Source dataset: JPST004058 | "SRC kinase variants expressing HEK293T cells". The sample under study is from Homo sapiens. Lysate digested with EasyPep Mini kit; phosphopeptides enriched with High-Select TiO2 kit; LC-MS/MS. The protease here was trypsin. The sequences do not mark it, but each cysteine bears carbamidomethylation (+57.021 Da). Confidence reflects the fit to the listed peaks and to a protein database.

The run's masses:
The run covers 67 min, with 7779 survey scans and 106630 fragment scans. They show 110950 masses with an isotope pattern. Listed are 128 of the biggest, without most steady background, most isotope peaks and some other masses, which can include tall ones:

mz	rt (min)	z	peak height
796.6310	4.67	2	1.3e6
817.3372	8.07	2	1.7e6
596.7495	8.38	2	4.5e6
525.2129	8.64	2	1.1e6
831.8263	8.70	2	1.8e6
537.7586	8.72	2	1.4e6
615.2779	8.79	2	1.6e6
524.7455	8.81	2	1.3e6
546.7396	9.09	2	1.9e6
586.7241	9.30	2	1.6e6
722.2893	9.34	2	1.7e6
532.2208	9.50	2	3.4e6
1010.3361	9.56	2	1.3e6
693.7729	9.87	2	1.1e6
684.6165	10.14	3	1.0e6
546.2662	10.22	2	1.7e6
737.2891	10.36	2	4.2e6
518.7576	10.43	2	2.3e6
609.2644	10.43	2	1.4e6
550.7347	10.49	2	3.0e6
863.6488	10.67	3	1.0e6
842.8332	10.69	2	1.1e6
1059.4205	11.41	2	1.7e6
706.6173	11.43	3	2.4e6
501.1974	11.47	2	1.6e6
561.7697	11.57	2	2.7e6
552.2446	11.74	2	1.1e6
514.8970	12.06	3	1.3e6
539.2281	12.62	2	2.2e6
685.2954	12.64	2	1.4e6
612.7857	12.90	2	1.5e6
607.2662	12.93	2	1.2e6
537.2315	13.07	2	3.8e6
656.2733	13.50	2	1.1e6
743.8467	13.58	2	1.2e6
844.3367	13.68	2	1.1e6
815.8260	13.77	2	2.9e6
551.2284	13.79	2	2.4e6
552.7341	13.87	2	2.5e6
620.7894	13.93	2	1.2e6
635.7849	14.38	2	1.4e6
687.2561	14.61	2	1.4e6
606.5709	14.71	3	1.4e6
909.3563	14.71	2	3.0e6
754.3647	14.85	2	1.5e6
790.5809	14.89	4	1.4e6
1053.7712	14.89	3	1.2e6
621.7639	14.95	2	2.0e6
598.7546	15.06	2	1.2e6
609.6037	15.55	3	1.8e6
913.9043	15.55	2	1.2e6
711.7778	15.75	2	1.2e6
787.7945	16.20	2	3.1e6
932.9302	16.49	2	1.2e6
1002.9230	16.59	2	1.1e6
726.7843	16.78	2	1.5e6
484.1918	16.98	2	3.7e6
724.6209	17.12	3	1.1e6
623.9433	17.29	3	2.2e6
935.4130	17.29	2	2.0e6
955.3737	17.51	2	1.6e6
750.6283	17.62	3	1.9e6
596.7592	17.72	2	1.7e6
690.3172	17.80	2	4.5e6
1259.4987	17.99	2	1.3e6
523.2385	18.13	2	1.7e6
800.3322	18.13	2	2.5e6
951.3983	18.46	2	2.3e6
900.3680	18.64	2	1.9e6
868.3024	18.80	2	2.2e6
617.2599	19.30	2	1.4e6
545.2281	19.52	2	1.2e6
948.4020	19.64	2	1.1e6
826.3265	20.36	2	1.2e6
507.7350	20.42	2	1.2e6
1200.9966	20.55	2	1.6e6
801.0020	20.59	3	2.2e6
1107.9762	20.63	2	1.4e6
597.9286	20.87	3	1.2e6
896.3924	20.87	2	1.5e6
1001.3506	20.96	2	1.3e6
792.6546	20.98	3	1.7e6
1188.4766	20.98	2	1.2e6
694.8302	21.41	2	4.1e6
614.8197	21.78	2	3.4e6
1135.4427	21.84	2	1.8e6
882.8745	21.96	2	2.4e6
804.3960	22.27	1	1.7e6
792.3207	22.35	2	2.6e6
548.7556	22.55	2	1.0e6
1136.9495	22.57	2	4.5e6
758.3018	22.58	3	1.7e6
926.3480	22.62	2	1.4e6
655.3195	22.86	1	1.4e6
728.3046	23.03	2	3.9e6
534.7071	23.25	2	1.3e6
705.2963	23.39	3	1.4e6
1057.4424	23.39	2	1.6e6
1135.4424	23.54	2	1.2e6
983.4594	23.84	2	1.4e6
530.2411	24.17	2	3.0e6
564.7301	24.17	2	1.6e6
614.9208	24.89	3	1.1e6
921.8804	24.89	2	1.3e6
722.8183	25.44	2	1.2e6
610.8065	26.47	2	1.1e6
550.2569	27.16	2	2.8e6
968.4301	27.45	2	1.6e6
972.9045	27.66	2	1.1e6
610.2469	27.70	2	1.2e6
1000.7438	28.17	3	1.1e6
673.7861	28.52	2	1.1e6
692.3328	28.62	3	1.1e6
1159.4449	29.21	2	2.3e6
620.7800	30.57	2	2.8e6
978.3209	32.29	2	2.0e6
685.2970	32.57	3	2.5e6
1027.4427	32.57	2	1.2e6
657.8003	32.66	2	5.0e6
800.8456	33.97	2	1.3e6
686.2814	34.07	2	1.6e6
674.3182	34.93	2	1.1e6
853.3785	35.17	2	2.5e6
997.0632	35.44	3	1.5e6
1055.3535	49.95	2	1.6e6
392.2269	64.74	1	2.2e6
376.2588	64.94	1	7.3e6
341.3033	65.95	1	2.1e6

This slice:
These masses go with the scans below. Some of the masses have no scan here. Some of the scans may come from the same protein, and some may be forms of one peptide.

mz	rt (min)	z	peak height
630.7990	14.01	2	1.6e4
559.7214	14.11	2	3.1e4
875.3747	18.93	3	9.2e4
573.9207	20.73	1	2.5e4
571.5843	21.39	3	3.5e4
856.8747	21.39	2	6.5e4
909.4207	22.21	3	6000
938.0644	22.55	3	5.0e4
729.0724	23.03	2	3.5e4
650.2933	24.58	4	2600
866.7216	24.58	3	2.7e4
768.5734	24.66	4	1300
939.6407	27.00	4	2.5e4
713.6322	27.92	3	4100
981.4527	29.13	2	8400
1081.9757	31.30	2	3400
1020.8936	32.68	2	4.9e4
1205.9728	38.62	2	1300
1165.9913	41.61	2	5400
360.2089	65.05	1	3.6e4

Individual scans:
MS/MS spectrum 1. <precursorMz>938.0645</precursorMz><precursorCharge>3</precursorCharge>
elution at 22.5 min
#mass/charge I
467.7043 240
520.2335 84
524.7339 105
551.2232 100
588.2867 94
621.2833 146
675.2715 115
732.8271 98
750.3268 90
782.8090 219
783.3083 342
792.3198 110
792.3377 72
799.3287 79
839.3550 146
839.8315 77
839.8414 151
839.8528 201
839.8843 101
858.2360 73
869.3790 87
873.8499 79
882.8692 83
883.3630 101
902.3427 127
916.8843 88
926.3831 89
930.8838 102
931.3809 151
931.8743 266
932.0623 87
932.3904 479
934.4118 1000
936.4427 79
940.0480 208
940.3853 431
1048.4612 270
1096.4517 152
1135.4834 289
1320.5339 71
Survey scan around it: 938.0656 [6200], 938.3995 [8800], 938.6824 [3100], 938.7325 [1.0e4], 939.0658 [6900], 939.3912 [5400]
Peak labels: 520.2335 [y4]; 621.2833 [y5]; 750.3268 [y6]; 934.4118 [y8]; 467.7043 [y8(2+)]; 1048.4612 [y9]; 524.7339 [y9(2+)]; 1135.4834 [y10]; 732.8271 [y13(2+)]; 588.2867 [b5]; 782.8090 [b14(2+)]; 839.3550 [b15(2+)]; 882.8692 [b16(2+)]; 1096.4517 [b20(2+)]; 873.8499 [b16-18(2+)]; 930.8838 [b17-18(2+)]; 931.3809 [b17-17(2+)]; 932.0623 [prec-18(3+)]; 932.3904 [prec-17(3+)]; 783.3083 [b14(2+) M+1]; 839.8528 [b15(2+) M+1]; 883.3630 [b16(2+) M+1]; 931.8743 [b17-17(2+) M+1]
Shortlist:
1. RGPNYTSGY(ph)GTNSELSNPSETESER [65%]
2. RGPNYTS(ph)GYGTNSELSNPSETESER [5%]
3. RGPNY(ph)TSGYGTNSELSNPSETESER [5%]
These differ only in where the modification sits.
From: RNA-binding protein FXR1 (FXR1, P51114), if the peptide is right

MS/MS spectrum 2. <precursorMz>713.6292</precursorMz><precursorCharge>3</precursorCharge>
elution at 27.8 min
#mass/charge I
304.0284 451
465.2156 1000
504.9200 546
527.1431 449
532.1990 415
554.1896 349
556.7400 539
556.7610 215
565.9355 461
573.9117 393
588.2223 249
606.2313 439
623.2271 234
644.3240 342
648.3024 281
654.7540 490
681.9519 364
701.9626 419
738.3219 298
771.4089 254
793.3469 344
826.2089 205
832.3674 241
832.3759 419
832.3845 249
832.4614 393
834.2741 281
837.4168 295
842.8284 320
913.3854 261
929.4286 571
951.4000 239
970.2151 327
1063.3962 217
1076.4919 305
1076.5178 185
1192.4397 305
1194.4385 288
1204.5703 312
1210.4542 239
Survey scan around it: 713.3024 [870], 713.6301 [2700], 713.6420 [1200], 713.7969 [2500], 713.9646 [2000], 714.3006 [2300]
Peak labels: 648.3024 [y5]; 832.3759 [y7]; 929.4286 [y8]; 465.2156 [y8(2+)]; 1076.4919 [y9]; 1204.5703 [y10]; 793.3469 [y13(2+)]; 554.1896 [b4]; 834.2741 [b6]; 1063.3962 [b8]; 532.1990 [b8(2+)]; 1210.4542 [b9]; 623.2271 [b5-98]; 1192.4397 [b9-18]; 556.7400 [b9-98(2+)]
Shortlist:
1. ERTS(ph)S(ph)LTQFPPSQSEER [50%]
2. ERT(ph)S(ph)SLTQFPPSQSEER [25%]
3. ERT(ph)SS(ph)LTQFPPSQSEER [20%]
These differ only in where the modification sits.
From: Ran-binding protein 3 (RANBP3, Q9H6Z4)

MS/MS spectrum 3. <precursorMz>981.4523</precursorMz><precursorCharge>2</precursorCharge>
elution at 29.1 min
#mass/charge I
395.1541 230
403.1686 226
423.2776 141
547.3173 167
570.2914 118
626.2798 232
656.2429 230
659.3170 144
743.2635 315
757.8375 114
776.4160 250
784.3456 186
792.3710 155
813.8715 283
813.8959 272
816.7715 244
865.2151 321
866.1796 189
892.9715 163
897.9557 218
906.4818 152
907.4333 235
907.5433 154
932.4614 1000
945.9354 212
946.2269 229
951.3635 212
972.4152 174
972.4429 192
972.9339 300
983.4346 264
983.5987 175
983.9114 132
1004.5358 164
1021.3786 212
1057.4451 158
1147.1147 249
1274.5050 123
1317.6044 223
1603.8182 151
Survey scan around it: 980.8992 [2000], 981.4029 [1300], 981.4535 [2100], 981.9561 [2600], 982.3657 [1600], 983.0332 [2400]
Peak labels: 656.2429 [y5]; 743.2635 [y6]; 1057.4451 [y9]; 945.9354 [y18(2+)]; 547.3173 [b6]; 776.4160 [b9]; 1004.5358 [b11]; 1317.6044 [y13-98]; 659.3170 [y13-98(2+)]; 932.4614 [prec-98(2+)]; 972.4429 [prec-18(2+)]; 972.9339 [prec-17(2+)]
Shortlist:
1. APPAPLAASEVTNSNS(ph)AER [55%]
2. APPAPLAASEVTNS(ph)NSAER [30%]
3. APPAPLAASEVT(ph)NSNSAER [5%]
These differ only in where the modification sits.
From: Inner nuclear membrane protein Man1 (LEMD3, Q9Y2U8)

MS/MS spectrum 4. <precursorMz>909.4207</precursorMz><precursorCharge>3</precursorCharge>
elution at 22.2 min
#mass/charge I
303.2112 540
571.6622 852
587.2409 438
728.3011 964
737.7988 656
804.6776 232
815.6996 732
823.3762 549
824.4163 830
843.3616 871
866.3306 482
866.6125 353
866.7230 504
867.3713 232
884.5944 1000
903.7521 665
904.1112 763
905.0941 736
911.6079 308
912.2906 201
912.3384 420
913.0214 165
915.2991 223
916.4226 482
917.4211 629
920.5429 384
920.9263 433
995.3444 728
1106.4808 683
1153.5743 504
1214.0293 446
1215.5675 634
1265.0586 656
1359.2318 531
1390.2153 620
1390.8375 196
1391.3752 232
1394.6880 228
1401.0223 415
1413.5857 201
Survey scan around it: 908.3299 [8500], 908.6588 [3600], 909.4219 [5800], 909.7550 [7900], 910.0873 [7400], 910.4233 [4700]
Peak labels: 303.2112 [y2]; 917.4211 [y6]; 920.9263 [y14(2+)]; 1106.4808 [y16(2+)]; 1214.0293 [y18(2+)]; 1153.5743 [b10]; 903.7521 [prec-17(3+)]
Shortlist:
1. VVTTNY(ph)KPVANHQYNIEY(ph)ERK [65%]
2. VVTTNY(ph)KPVANHQY(ph)NIEYERK [20%]
These differ only in where the modification sits.
From: General transcription factor IIF subunit 2 (GTF2F2, P13984)

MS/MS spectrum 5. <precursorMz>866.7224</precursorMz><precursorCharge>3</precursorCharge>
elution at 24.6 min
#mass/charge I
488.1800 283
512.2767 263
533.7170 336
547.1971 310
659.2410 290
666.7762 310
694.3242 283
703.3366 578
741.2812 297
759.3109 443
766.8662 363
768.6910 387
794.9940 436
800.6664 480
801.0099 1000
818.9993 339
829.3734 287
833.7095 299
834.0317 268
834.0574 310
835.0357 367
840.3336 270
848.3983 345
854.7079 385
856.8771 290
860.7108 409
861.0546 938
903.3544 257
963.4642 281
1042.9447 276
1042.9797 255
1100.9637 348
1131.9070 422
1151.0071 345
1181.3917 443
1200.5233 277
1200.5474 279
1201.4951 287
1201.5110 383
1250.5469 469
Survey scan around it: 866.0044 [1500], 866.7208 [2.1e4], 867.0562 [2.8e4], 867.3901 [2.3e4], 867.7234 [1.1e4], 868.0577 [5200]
Peak labels: 547.1971 [y3]; 903.3544 [y6]; 533.7170 [y7(2+)]; 856.8771 [y13(2+)]; 1200.5233 [y18(2+)]; 766.8662 [b13(2+)]; 848.3983 [b14(2+)]; 741.2812 [b6-17]; 694.3242 [b12-17(2+)]; 834.0574 [prec-98(3+)]; 860.7108 [prec-18(3+)]; 861.0546 [prec-17(3+)]
Shortlist:
1. VVTTNY(ph)KPVANHQYNIEY(ph)ER [85%]
From: General transcription factor IIF subunit 2 (GTF2F2, P13984)

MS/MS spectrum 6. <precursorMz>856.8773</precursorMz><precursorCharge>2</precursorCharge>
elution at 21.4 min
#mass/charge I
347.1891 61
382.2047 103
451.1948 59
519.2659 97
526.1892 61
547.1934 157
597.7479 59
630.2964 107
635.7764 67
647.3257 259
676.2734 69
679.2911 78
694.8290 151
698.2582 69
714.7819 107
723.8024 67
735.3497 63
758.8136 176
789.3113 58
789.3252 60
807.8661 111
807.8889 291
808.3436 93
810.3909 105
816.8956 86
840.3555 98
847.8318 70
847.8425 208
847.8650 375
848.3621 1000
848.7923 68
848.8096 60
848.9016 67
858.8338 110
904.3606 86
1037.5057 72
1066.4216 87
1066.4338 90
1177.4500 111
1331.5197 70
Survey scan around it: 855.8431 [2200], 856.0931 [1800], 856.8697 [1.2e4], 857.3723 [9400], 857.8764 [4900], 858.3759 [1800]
Peak labels: 547.1934 [y3]; 789.3113 [y5]; 1066.4216 [y7]; 597.7479 [y8(2+)]; 1331.5197 [y9]; 758.8136 [y11(2+)]; 808.3436 [y12(2+)]; 382.2047 [b4]; 519.2659 [b5]; 647.3257 [b6]; 810.3909 [b7]; 1037.5057 [b9]; 1177.4500 [y8-17]; 714.7819 [y10-17(2+)]; 630.2964 [b6-17]; 807.8889 [prec-98(2+)]; 847.8650 [prec-18(2+)]; 848.3621 [prec-17(2+)]
Shortlist:
1. PVANHQYNIEY(ph)ER [99%]
From: General transcription factor IIF subunit 2 (GTF2F2, P13984)

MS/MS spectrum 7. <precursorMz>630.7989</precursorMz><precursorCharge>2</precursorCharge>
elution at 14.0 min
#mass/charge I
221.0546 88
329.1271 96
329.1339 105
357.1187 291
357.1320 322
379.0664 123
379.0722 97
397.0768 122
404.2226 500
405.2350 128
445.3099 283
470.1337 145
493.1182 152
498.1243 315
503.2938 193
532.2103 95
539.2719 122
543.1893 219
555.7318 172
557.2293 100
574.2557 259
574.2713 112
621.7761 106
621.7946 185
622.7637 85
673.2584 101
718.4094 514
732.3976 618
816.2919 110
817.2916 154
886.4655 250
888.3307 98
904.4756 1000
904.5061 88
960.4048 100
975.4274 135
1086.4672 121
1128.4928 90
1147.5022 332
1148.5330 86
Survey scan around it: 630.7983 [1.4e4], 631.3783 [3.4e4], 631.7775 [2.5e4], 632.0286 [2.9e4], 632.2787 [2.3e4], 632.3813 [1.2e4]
Peak labels: 445.3099 [y4]; 718.4094 [y7]; 904.4756 [y9]; 1147.5022 [y10]; 574.2557 [y10(2+)]; 357.1187 [b2]; 543.1893 [b4]; 816.2919 [b7]; 886.4655 [y9-18]; 329.1271 [a2]; 621.7946 [prec-18(2+)]
Shortlist:
1. IY(ph)GESADAVKK [90%]
From: RNA-binding protein FXR1 (FXR1, P51114)

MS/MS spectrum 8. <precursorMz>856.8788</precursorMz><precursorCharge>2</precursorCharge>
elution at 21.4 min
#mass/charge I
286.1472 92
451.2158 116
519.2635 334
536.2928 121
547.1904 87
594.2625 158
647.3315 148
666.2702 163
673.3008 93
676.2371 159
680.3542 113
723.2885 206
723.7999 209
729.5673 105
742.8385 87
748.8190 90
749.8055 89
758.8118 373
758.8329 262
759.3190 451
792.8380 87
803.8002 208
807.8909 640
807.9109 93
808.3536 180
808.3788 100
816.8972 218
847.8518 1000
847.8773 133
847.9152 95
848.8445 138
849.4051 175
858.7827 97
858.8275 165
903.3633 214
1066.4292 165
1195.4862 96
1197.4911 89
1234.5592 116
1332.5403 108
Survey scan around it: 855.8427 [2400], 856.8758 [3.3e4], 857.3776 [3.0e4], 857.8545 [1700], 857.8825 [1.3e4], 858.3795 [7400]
Same precursor as scan 6 and at about the same time. The peaks in common include that scan's b5, b6, y3, y7, y11(2+) and y12(2+).
Peak labels: 547.1904 [y3]; 676.2371 [y4]; 903.3633 [y6]; 1066.4292 [y7]; 666.2702 [y9(2+)]; 723.2885 [y10(2+)]; 758.8118 [y11(2+)]; 808.3536 [y12(2+)]; 519.2635 [b5]; 647.3315 [b6]; 286.1472 [y2-18]; 749.8055 [y11-18(2+)]; 807.8909 [prec-98(2+)]; 847.8773 [prec-18(2+)]; 759.3190 [y11(2+) M+1]
Shortlist:
1. PVANHQYNIEY(ph)ER [99%]
From: General transcription factor IIF subunit 2 (GTF2F2, P13984)

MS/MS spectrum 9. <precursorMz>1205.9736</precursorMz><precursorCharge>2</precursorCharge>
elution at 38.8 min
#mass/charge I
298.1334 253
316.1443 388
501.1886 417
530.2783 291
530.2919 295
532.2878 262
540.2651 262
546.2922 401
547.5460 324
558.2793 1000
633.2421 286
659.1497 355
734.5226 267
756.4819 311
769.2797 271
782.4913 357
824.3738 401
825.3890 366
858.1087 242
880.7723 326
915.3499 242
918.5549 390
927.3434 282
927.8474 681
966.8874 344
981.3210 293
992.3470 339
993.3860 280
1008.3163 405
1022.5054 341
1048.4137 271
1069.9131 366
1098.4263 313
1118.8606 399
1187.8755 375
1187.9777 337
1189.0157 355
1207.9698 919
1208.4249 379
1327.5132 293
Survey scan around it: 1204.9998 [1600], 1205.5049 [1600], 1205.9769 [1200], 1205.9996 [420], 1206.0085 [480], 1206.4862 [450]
Peak labels: 546.2922 [y4]; 824.3738 [y6]; 1327.5132 [y9]; 927.3434 [y13(2+)]; 1048.4137 [y15(2+)]; 316.1443 [b3]; 558.2793 [b5]; 540.2651 [b5-18]
Shortlist:
1. DTVLEPY(ph)ADPYY(ph)DYEIER [70%]
2. DTVLEPY(ph)ADPY(ph)YDYEIER [15%]
These differ only in where the modification sits.
From: Zinc finger CCCH domain-containing protein 18 (ZC3H18, Q86VM9)

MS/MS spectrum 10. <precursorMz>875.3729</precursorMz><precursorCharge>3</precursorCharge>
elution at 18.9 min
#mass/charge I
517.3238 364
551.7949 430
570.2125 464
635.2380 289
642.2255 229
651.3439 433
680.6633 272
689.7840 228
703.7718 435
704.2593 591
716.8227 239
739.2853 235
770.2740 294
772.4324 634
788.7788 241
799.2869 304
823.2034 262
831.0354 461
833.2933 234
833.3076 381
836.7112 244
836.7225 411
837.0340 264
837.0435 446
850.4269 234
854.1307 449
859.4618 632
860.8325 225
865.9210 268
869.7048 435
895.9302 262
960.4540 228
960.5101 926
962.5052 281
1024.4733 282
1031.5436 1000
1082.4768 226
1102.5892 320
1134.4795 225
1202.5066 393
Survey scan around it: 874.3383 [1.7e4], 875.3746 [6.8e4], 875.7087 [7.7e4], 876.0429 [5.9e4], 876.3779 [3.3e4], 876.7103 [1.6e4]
Peak labels: 772.4324 [y6]; 859.4618 [y7]; 960.5101 [y8]; 1031.5436 [y9]; 1102.5892 [y10]; 551.7949 [y10(2+)]; 1082.4768 [y21(2+)]; 635.2380 [b6]; 1202.5066 [y23-18(2+)]; 704.2593 [b7-18]; 869.7048 [prec-17(3+)]
Shortlist:
1. MAEESSSSSSSSS(ph)PTAATSQQQQLK [20%]
2. MAEESSSSSSSS(ph)SPTAATSQQQQLK [15%]
3. MAEESSSSSSS(ph)SSPTAATSQQQQLK [10%]
4. MAEESSS(ph)SSSSSSPTAATSQQQQLK [10%]
These differ only in where the modification sits.
From: Cullin-4B (CUL4B, Q13620), if the peptide is right

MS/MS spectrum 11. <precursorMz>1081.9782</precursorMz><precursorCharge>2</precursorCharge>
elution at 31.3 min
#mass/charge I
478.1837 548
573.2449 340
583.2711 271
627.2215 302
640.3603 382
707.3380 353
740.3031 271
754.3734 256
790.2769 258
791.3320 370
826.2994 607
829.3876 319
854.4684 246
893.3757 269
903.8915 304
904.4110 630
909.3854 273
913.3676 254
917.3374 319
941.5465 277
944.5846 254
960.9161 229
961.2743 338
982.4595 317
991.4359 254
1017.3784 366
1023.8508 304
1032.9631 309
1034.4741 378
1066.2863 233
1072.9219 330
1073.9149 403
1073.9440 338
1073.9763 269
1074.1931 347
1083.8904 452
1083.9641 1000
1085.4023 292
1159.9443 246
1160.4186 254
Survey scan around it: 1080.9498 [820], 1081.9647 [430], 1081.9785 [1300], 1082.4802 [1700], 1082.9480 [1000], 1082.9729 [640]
Peak labels: 754.3734 [y6]; 960.9161 [y15(2+)]; 583.2711 [b5]; 826.2994 [b6]
Shortlist:
1. IEDPQY(ph)GTYYVDHLNQK [50%]
2. IEDPQYGTY(ph)YVDHLNQK [20%]
3. IEDPQYGTYY(ph)VDHLNQK [15%]
These differ only in where the modification sits.
From: Membrane-associated guanylate kinase, WW and PDZ domain-containing protein 3 (MAGI3, Q5TCQ9)

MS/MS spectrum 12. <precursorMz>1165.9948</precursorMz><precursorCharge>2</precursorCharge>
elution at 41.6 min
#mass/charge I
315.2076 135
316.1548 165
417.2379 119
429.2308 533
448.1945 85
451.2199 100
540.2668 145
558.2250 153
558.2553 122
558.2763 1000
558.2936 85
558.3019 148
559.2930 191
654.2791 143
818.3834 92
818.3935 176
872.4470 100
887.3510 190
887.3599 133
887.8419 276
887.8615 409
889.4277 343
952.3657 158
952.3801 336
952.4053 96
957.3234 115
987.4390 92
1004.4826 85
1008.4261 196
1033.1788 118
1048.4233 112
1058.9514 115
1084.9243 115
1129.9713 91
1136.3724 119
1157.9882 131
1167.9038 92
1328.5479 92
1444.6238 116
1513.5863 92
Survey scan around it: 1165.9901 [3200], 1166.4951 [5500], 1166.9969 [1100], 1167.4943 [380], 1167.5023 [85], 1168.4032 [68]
Peak labels: 417.2379 [y3]; 987.4390 [y7]; 1513.5863 [y11]; 887.3599 [y13(2+)]; 1008.4261 [y15(2+)]; 316.1548 [b3]; 429.2308 [b4]; 558.2763 [b5]; 818.3935 [b7]; 889.4277 [b8]; 540.2668 [b5-18]
Shortlist:
1. DTVLEPYADPY(ph)YDYEIER [60%]
2. DTVLEPYADPYY(ph)DYEIER [20%]
3. DTVLEPYADPYYDY(ph)EIER [5%]
These differ only in where the modification sits.
From: Zinc finger CCCH domain-containing protein 18 (ZC3H18, Q86VM9)

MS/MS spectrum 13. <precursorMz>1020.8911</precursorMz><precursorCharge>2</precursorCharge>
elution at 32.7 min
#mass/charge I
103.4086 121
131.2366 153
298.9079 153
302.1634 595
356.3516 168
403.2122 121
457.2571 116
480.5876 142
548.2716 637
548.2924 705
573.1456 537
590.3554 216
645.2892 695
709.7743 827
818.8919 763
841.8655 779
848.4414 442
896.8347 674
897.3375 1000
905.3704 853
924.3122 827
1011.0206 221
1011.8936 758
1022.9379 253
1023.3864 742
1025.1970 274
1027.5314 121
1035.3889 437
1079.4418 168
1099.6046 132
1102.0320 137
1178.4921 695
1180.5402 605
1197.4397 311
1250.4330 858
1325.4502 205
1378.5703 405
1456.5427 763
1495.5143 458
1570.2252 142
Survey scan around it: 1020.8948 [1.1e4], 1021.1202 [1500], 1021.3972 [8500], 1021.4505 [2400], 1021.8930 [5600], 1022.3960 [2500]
Peak labels: 924.3122 [y6]; 1250.4330 [y8]; 896.8347 [y13(2+)]; 548.2716 [b5]; 645.2892 [b6-18]; 1011.8936 [prec-18(2+)]; 897.3375 [y13(2+) M+1]
Shortlist:
1. FTAVEDQYYCVDCY(ph)K [50%]
2. FTAVEDQY(ph)YCVDCYK [25%]
3. FTAVEDQYY(ph)CVDCYK [15%]
These differ only in where the modification sits.
From: Four and a half LIM domains protein 1 (FHL1, Q13642)

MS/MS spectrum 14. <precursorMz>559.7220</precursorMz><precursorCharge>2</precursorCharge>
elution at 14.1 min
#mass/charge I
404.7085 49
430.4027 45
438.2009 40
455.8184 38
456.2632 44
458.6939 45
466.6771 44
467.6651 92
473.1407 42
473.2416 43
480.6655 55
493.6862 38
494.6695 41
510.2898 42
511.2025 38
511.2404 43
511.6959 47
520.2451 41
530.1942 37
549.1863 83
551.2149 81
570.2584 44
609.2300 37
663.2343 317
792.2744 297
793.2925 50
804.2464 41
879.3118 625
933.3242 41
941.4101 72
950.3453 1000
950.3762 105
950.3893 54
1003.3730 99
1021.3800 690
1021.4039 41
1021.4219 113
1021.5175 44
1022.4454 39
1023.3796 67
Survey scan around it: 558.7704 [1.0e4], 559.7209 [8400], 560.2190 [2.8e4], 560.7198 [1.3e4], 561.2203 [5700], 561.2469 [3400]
Peak labels: 549.1863 [y3]; 663.2343 [y4]; 792.2744 [y5]; 879.3118 [y6]; 950.3453 [y7]; 1021.3800 [y8]; 511.2025 [y8(2+)]; 570.2584 [b6]; 933.3242 [y7-17]; 466.6771 [y7-18(2+)]; 1003.3730 [y8-18]; 438.2009 [b5-18]; 551.2149 [prec-17(2+)]
Shortlist:
1. PAASENY(ph)MR [99%]
From: General transcription factor IIF subunit 2 (GTF2F2, P13984)

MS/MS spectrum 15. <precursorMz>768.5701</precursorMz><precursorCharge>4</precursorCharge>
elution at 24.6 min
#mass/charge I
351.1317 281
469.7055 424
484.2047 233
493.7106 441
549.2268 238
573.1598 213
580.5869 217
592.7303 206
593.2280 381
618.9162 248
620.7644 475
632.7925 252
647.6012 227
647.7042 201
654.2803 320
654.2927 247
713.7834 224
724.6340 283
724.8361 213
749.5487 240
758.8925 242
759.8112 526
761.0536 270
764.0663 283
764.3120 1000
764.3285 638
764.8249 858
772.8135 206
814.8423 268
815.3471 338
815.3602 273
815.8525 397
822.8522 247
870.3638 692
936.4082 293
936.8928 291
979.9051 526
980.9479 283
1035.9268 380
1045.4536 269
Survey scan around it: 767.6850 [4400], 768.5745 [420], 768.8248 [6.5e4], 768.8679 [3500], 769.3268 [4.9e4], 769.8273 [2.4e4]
Peak labels: 620.7644 [y11(2+)]; 764.3285 [y14(2+)]; 814.8423 [y15(2+)]; 936.4082 [y17(2+)]; 979.9051 [y18(2+)]; 654.2927 [b5]; 870.3638 [y16-17(2+)]; 1035.9268 [y19-17(2+)]; 764.0663 [prec-18(4+)]; 764.3120 [prec-17(4+)]; 764.8249 [y14(2+) M+1]; 815.3471 [y15(2+) M+1]; 815.8525 [y15(2+) M+2]
Shortlist:
1. PY(ph)SLLDNTESDQTADTDASESHHSTNR [50%]
2. PYS(ph)LLDNTESDQTADTDASESHHSTNR [5%]
These differ only in where the modification sits.
From: RNA-binding protein FXR1 (FXR1, P51114), if the peptide is right

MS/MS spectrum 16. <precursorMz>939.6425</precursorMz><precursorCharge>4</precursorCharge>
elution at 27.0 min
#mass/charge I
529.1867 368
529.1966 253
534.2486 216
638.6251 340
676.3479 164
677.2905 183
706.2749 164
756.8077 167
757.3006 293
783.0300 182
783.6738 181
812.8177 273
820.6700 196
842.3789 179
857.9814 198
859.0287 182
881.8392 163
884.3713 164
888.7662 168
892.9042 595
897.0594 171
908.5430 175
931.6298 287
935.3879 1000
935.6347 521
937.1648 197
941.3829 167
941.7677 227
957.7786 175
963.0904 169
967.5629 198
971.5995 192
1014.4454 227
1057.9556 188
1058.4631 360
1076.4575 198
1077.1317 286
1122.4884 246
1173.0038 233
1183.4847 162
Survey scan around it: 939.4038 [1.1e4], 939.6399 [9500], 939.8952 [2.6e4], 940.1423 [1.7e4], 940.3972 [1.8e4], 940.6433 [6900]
Peak labels: 842.3789 [y15(2+)]; 892.9042 [y16(2+)]; 1014.4454 [y18(2+)]; 1057.9556 [y19(2+)]; 1122.4884 [y20(2+)]; 1173.0038 [y21(2+)]; 963.0904 [y26(3+)]; 1076.4575 [y28(3+)]; 529.1867 [b5]; 884.3713 [y16-17(2+)]; 935.3879 [prec-17(4+)]; 935.6347 [prec-17(4+) M+1]; 1058.4631 [y19(2+) M+1]
Shortlist:
1. DPDSNPY(ph)SLLDNTESDQTADTDASESHHSTNRR [55%]
2. DPDSNPYS(ph)LLDNTESDQTADTDASESHHSTNRR [20%]
3. DPDS(ph)NPYSLLDNTESDQTADTDASESHHSTNRR [10%]
These differ only in where the modification sits.
From: RNA-binding protein FXR1 (FXR1, P51114)

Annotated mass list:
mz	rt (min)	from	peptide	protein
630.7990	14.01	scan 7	IY(ph)GESADAVKK	FXR1
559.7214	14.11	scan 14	PAASENY(ph)MR	GTF2F2
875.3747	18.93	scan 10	MAEESSSSSSSSS(ph)PTAATSQQQQLK (only a guess)	CUL4B, if the peptide is right
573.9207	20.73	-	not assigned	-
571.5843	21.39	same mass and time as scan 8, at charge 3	PVANHQYNIEY(ph)ER	GTF2F2
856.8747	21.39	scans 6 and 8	PVANHQYNIEY(ph)ER	GTF2F2
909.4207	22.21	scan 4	VVTTNY(ph)KPVANHQYNIEY(ph)ERK (site uncertain)	GTF2F2
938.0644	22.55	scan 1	RGPNYTSGY(ph)GTNSELSNPSETESER (uncertain)	FXR1, if the peptide is right
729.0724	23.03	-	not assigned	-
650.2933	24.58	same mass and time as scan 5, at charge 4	VVTTNY(ph)KPVANHQYNIEY(ph)ER	GTF2F2
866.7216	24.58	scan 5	VVTTNY(ph)KPVANHQYNIEY(ph)ER	GTF2F2
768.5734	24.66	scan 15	PY(ph)SLLDNTESDQTADTDASESHHSTNR (uncertain)	FXR1, if the peptide is right
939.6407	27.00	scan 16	DPDSNPY(ph)SLLDNTESDQTADTDASESHHSTNRR (site uncertain)	FXR1
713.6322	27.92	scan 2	ERTS(ph)S(ph)LTQFPPSQSEER (site uncertain)	RANBP3
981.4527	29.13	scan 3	APPAPLAASEVTNSNS(ph)AER (site uncertain)	LEMD3
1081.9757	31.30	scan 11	IEDPQY(ph)GTYYVDHLNQK (site uncertain)	MAGI3
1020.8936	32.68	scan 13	FTAVEDQYYCVDCY(ph)K (site uncertain)	FHL1
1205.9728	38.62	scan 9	DTVLEPY(ph)ADPYY(ph)DYEIER (site uncertain)	ZC3H18
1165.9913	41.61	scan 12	DTVLEPYADPY(ph)YDYEIER (site uncertain)	ZC3H18
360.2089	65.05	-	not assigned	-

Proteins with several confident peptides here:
- Scans 4, 5, 6, 8 and 14: 4 peptides of General transcription factor IIF subunit 2 (GTF2F2, P13984). These scans cover residues 118-126 and 148-168 of its 249 residues.
- Scans 7 and 16: 2 peptides of RNA-binding protein FXR1 (FXR1, P51114). These scans cover residues 264-274 and 471-503 of its 621 residues. Scans 1 and 15 may belong here too.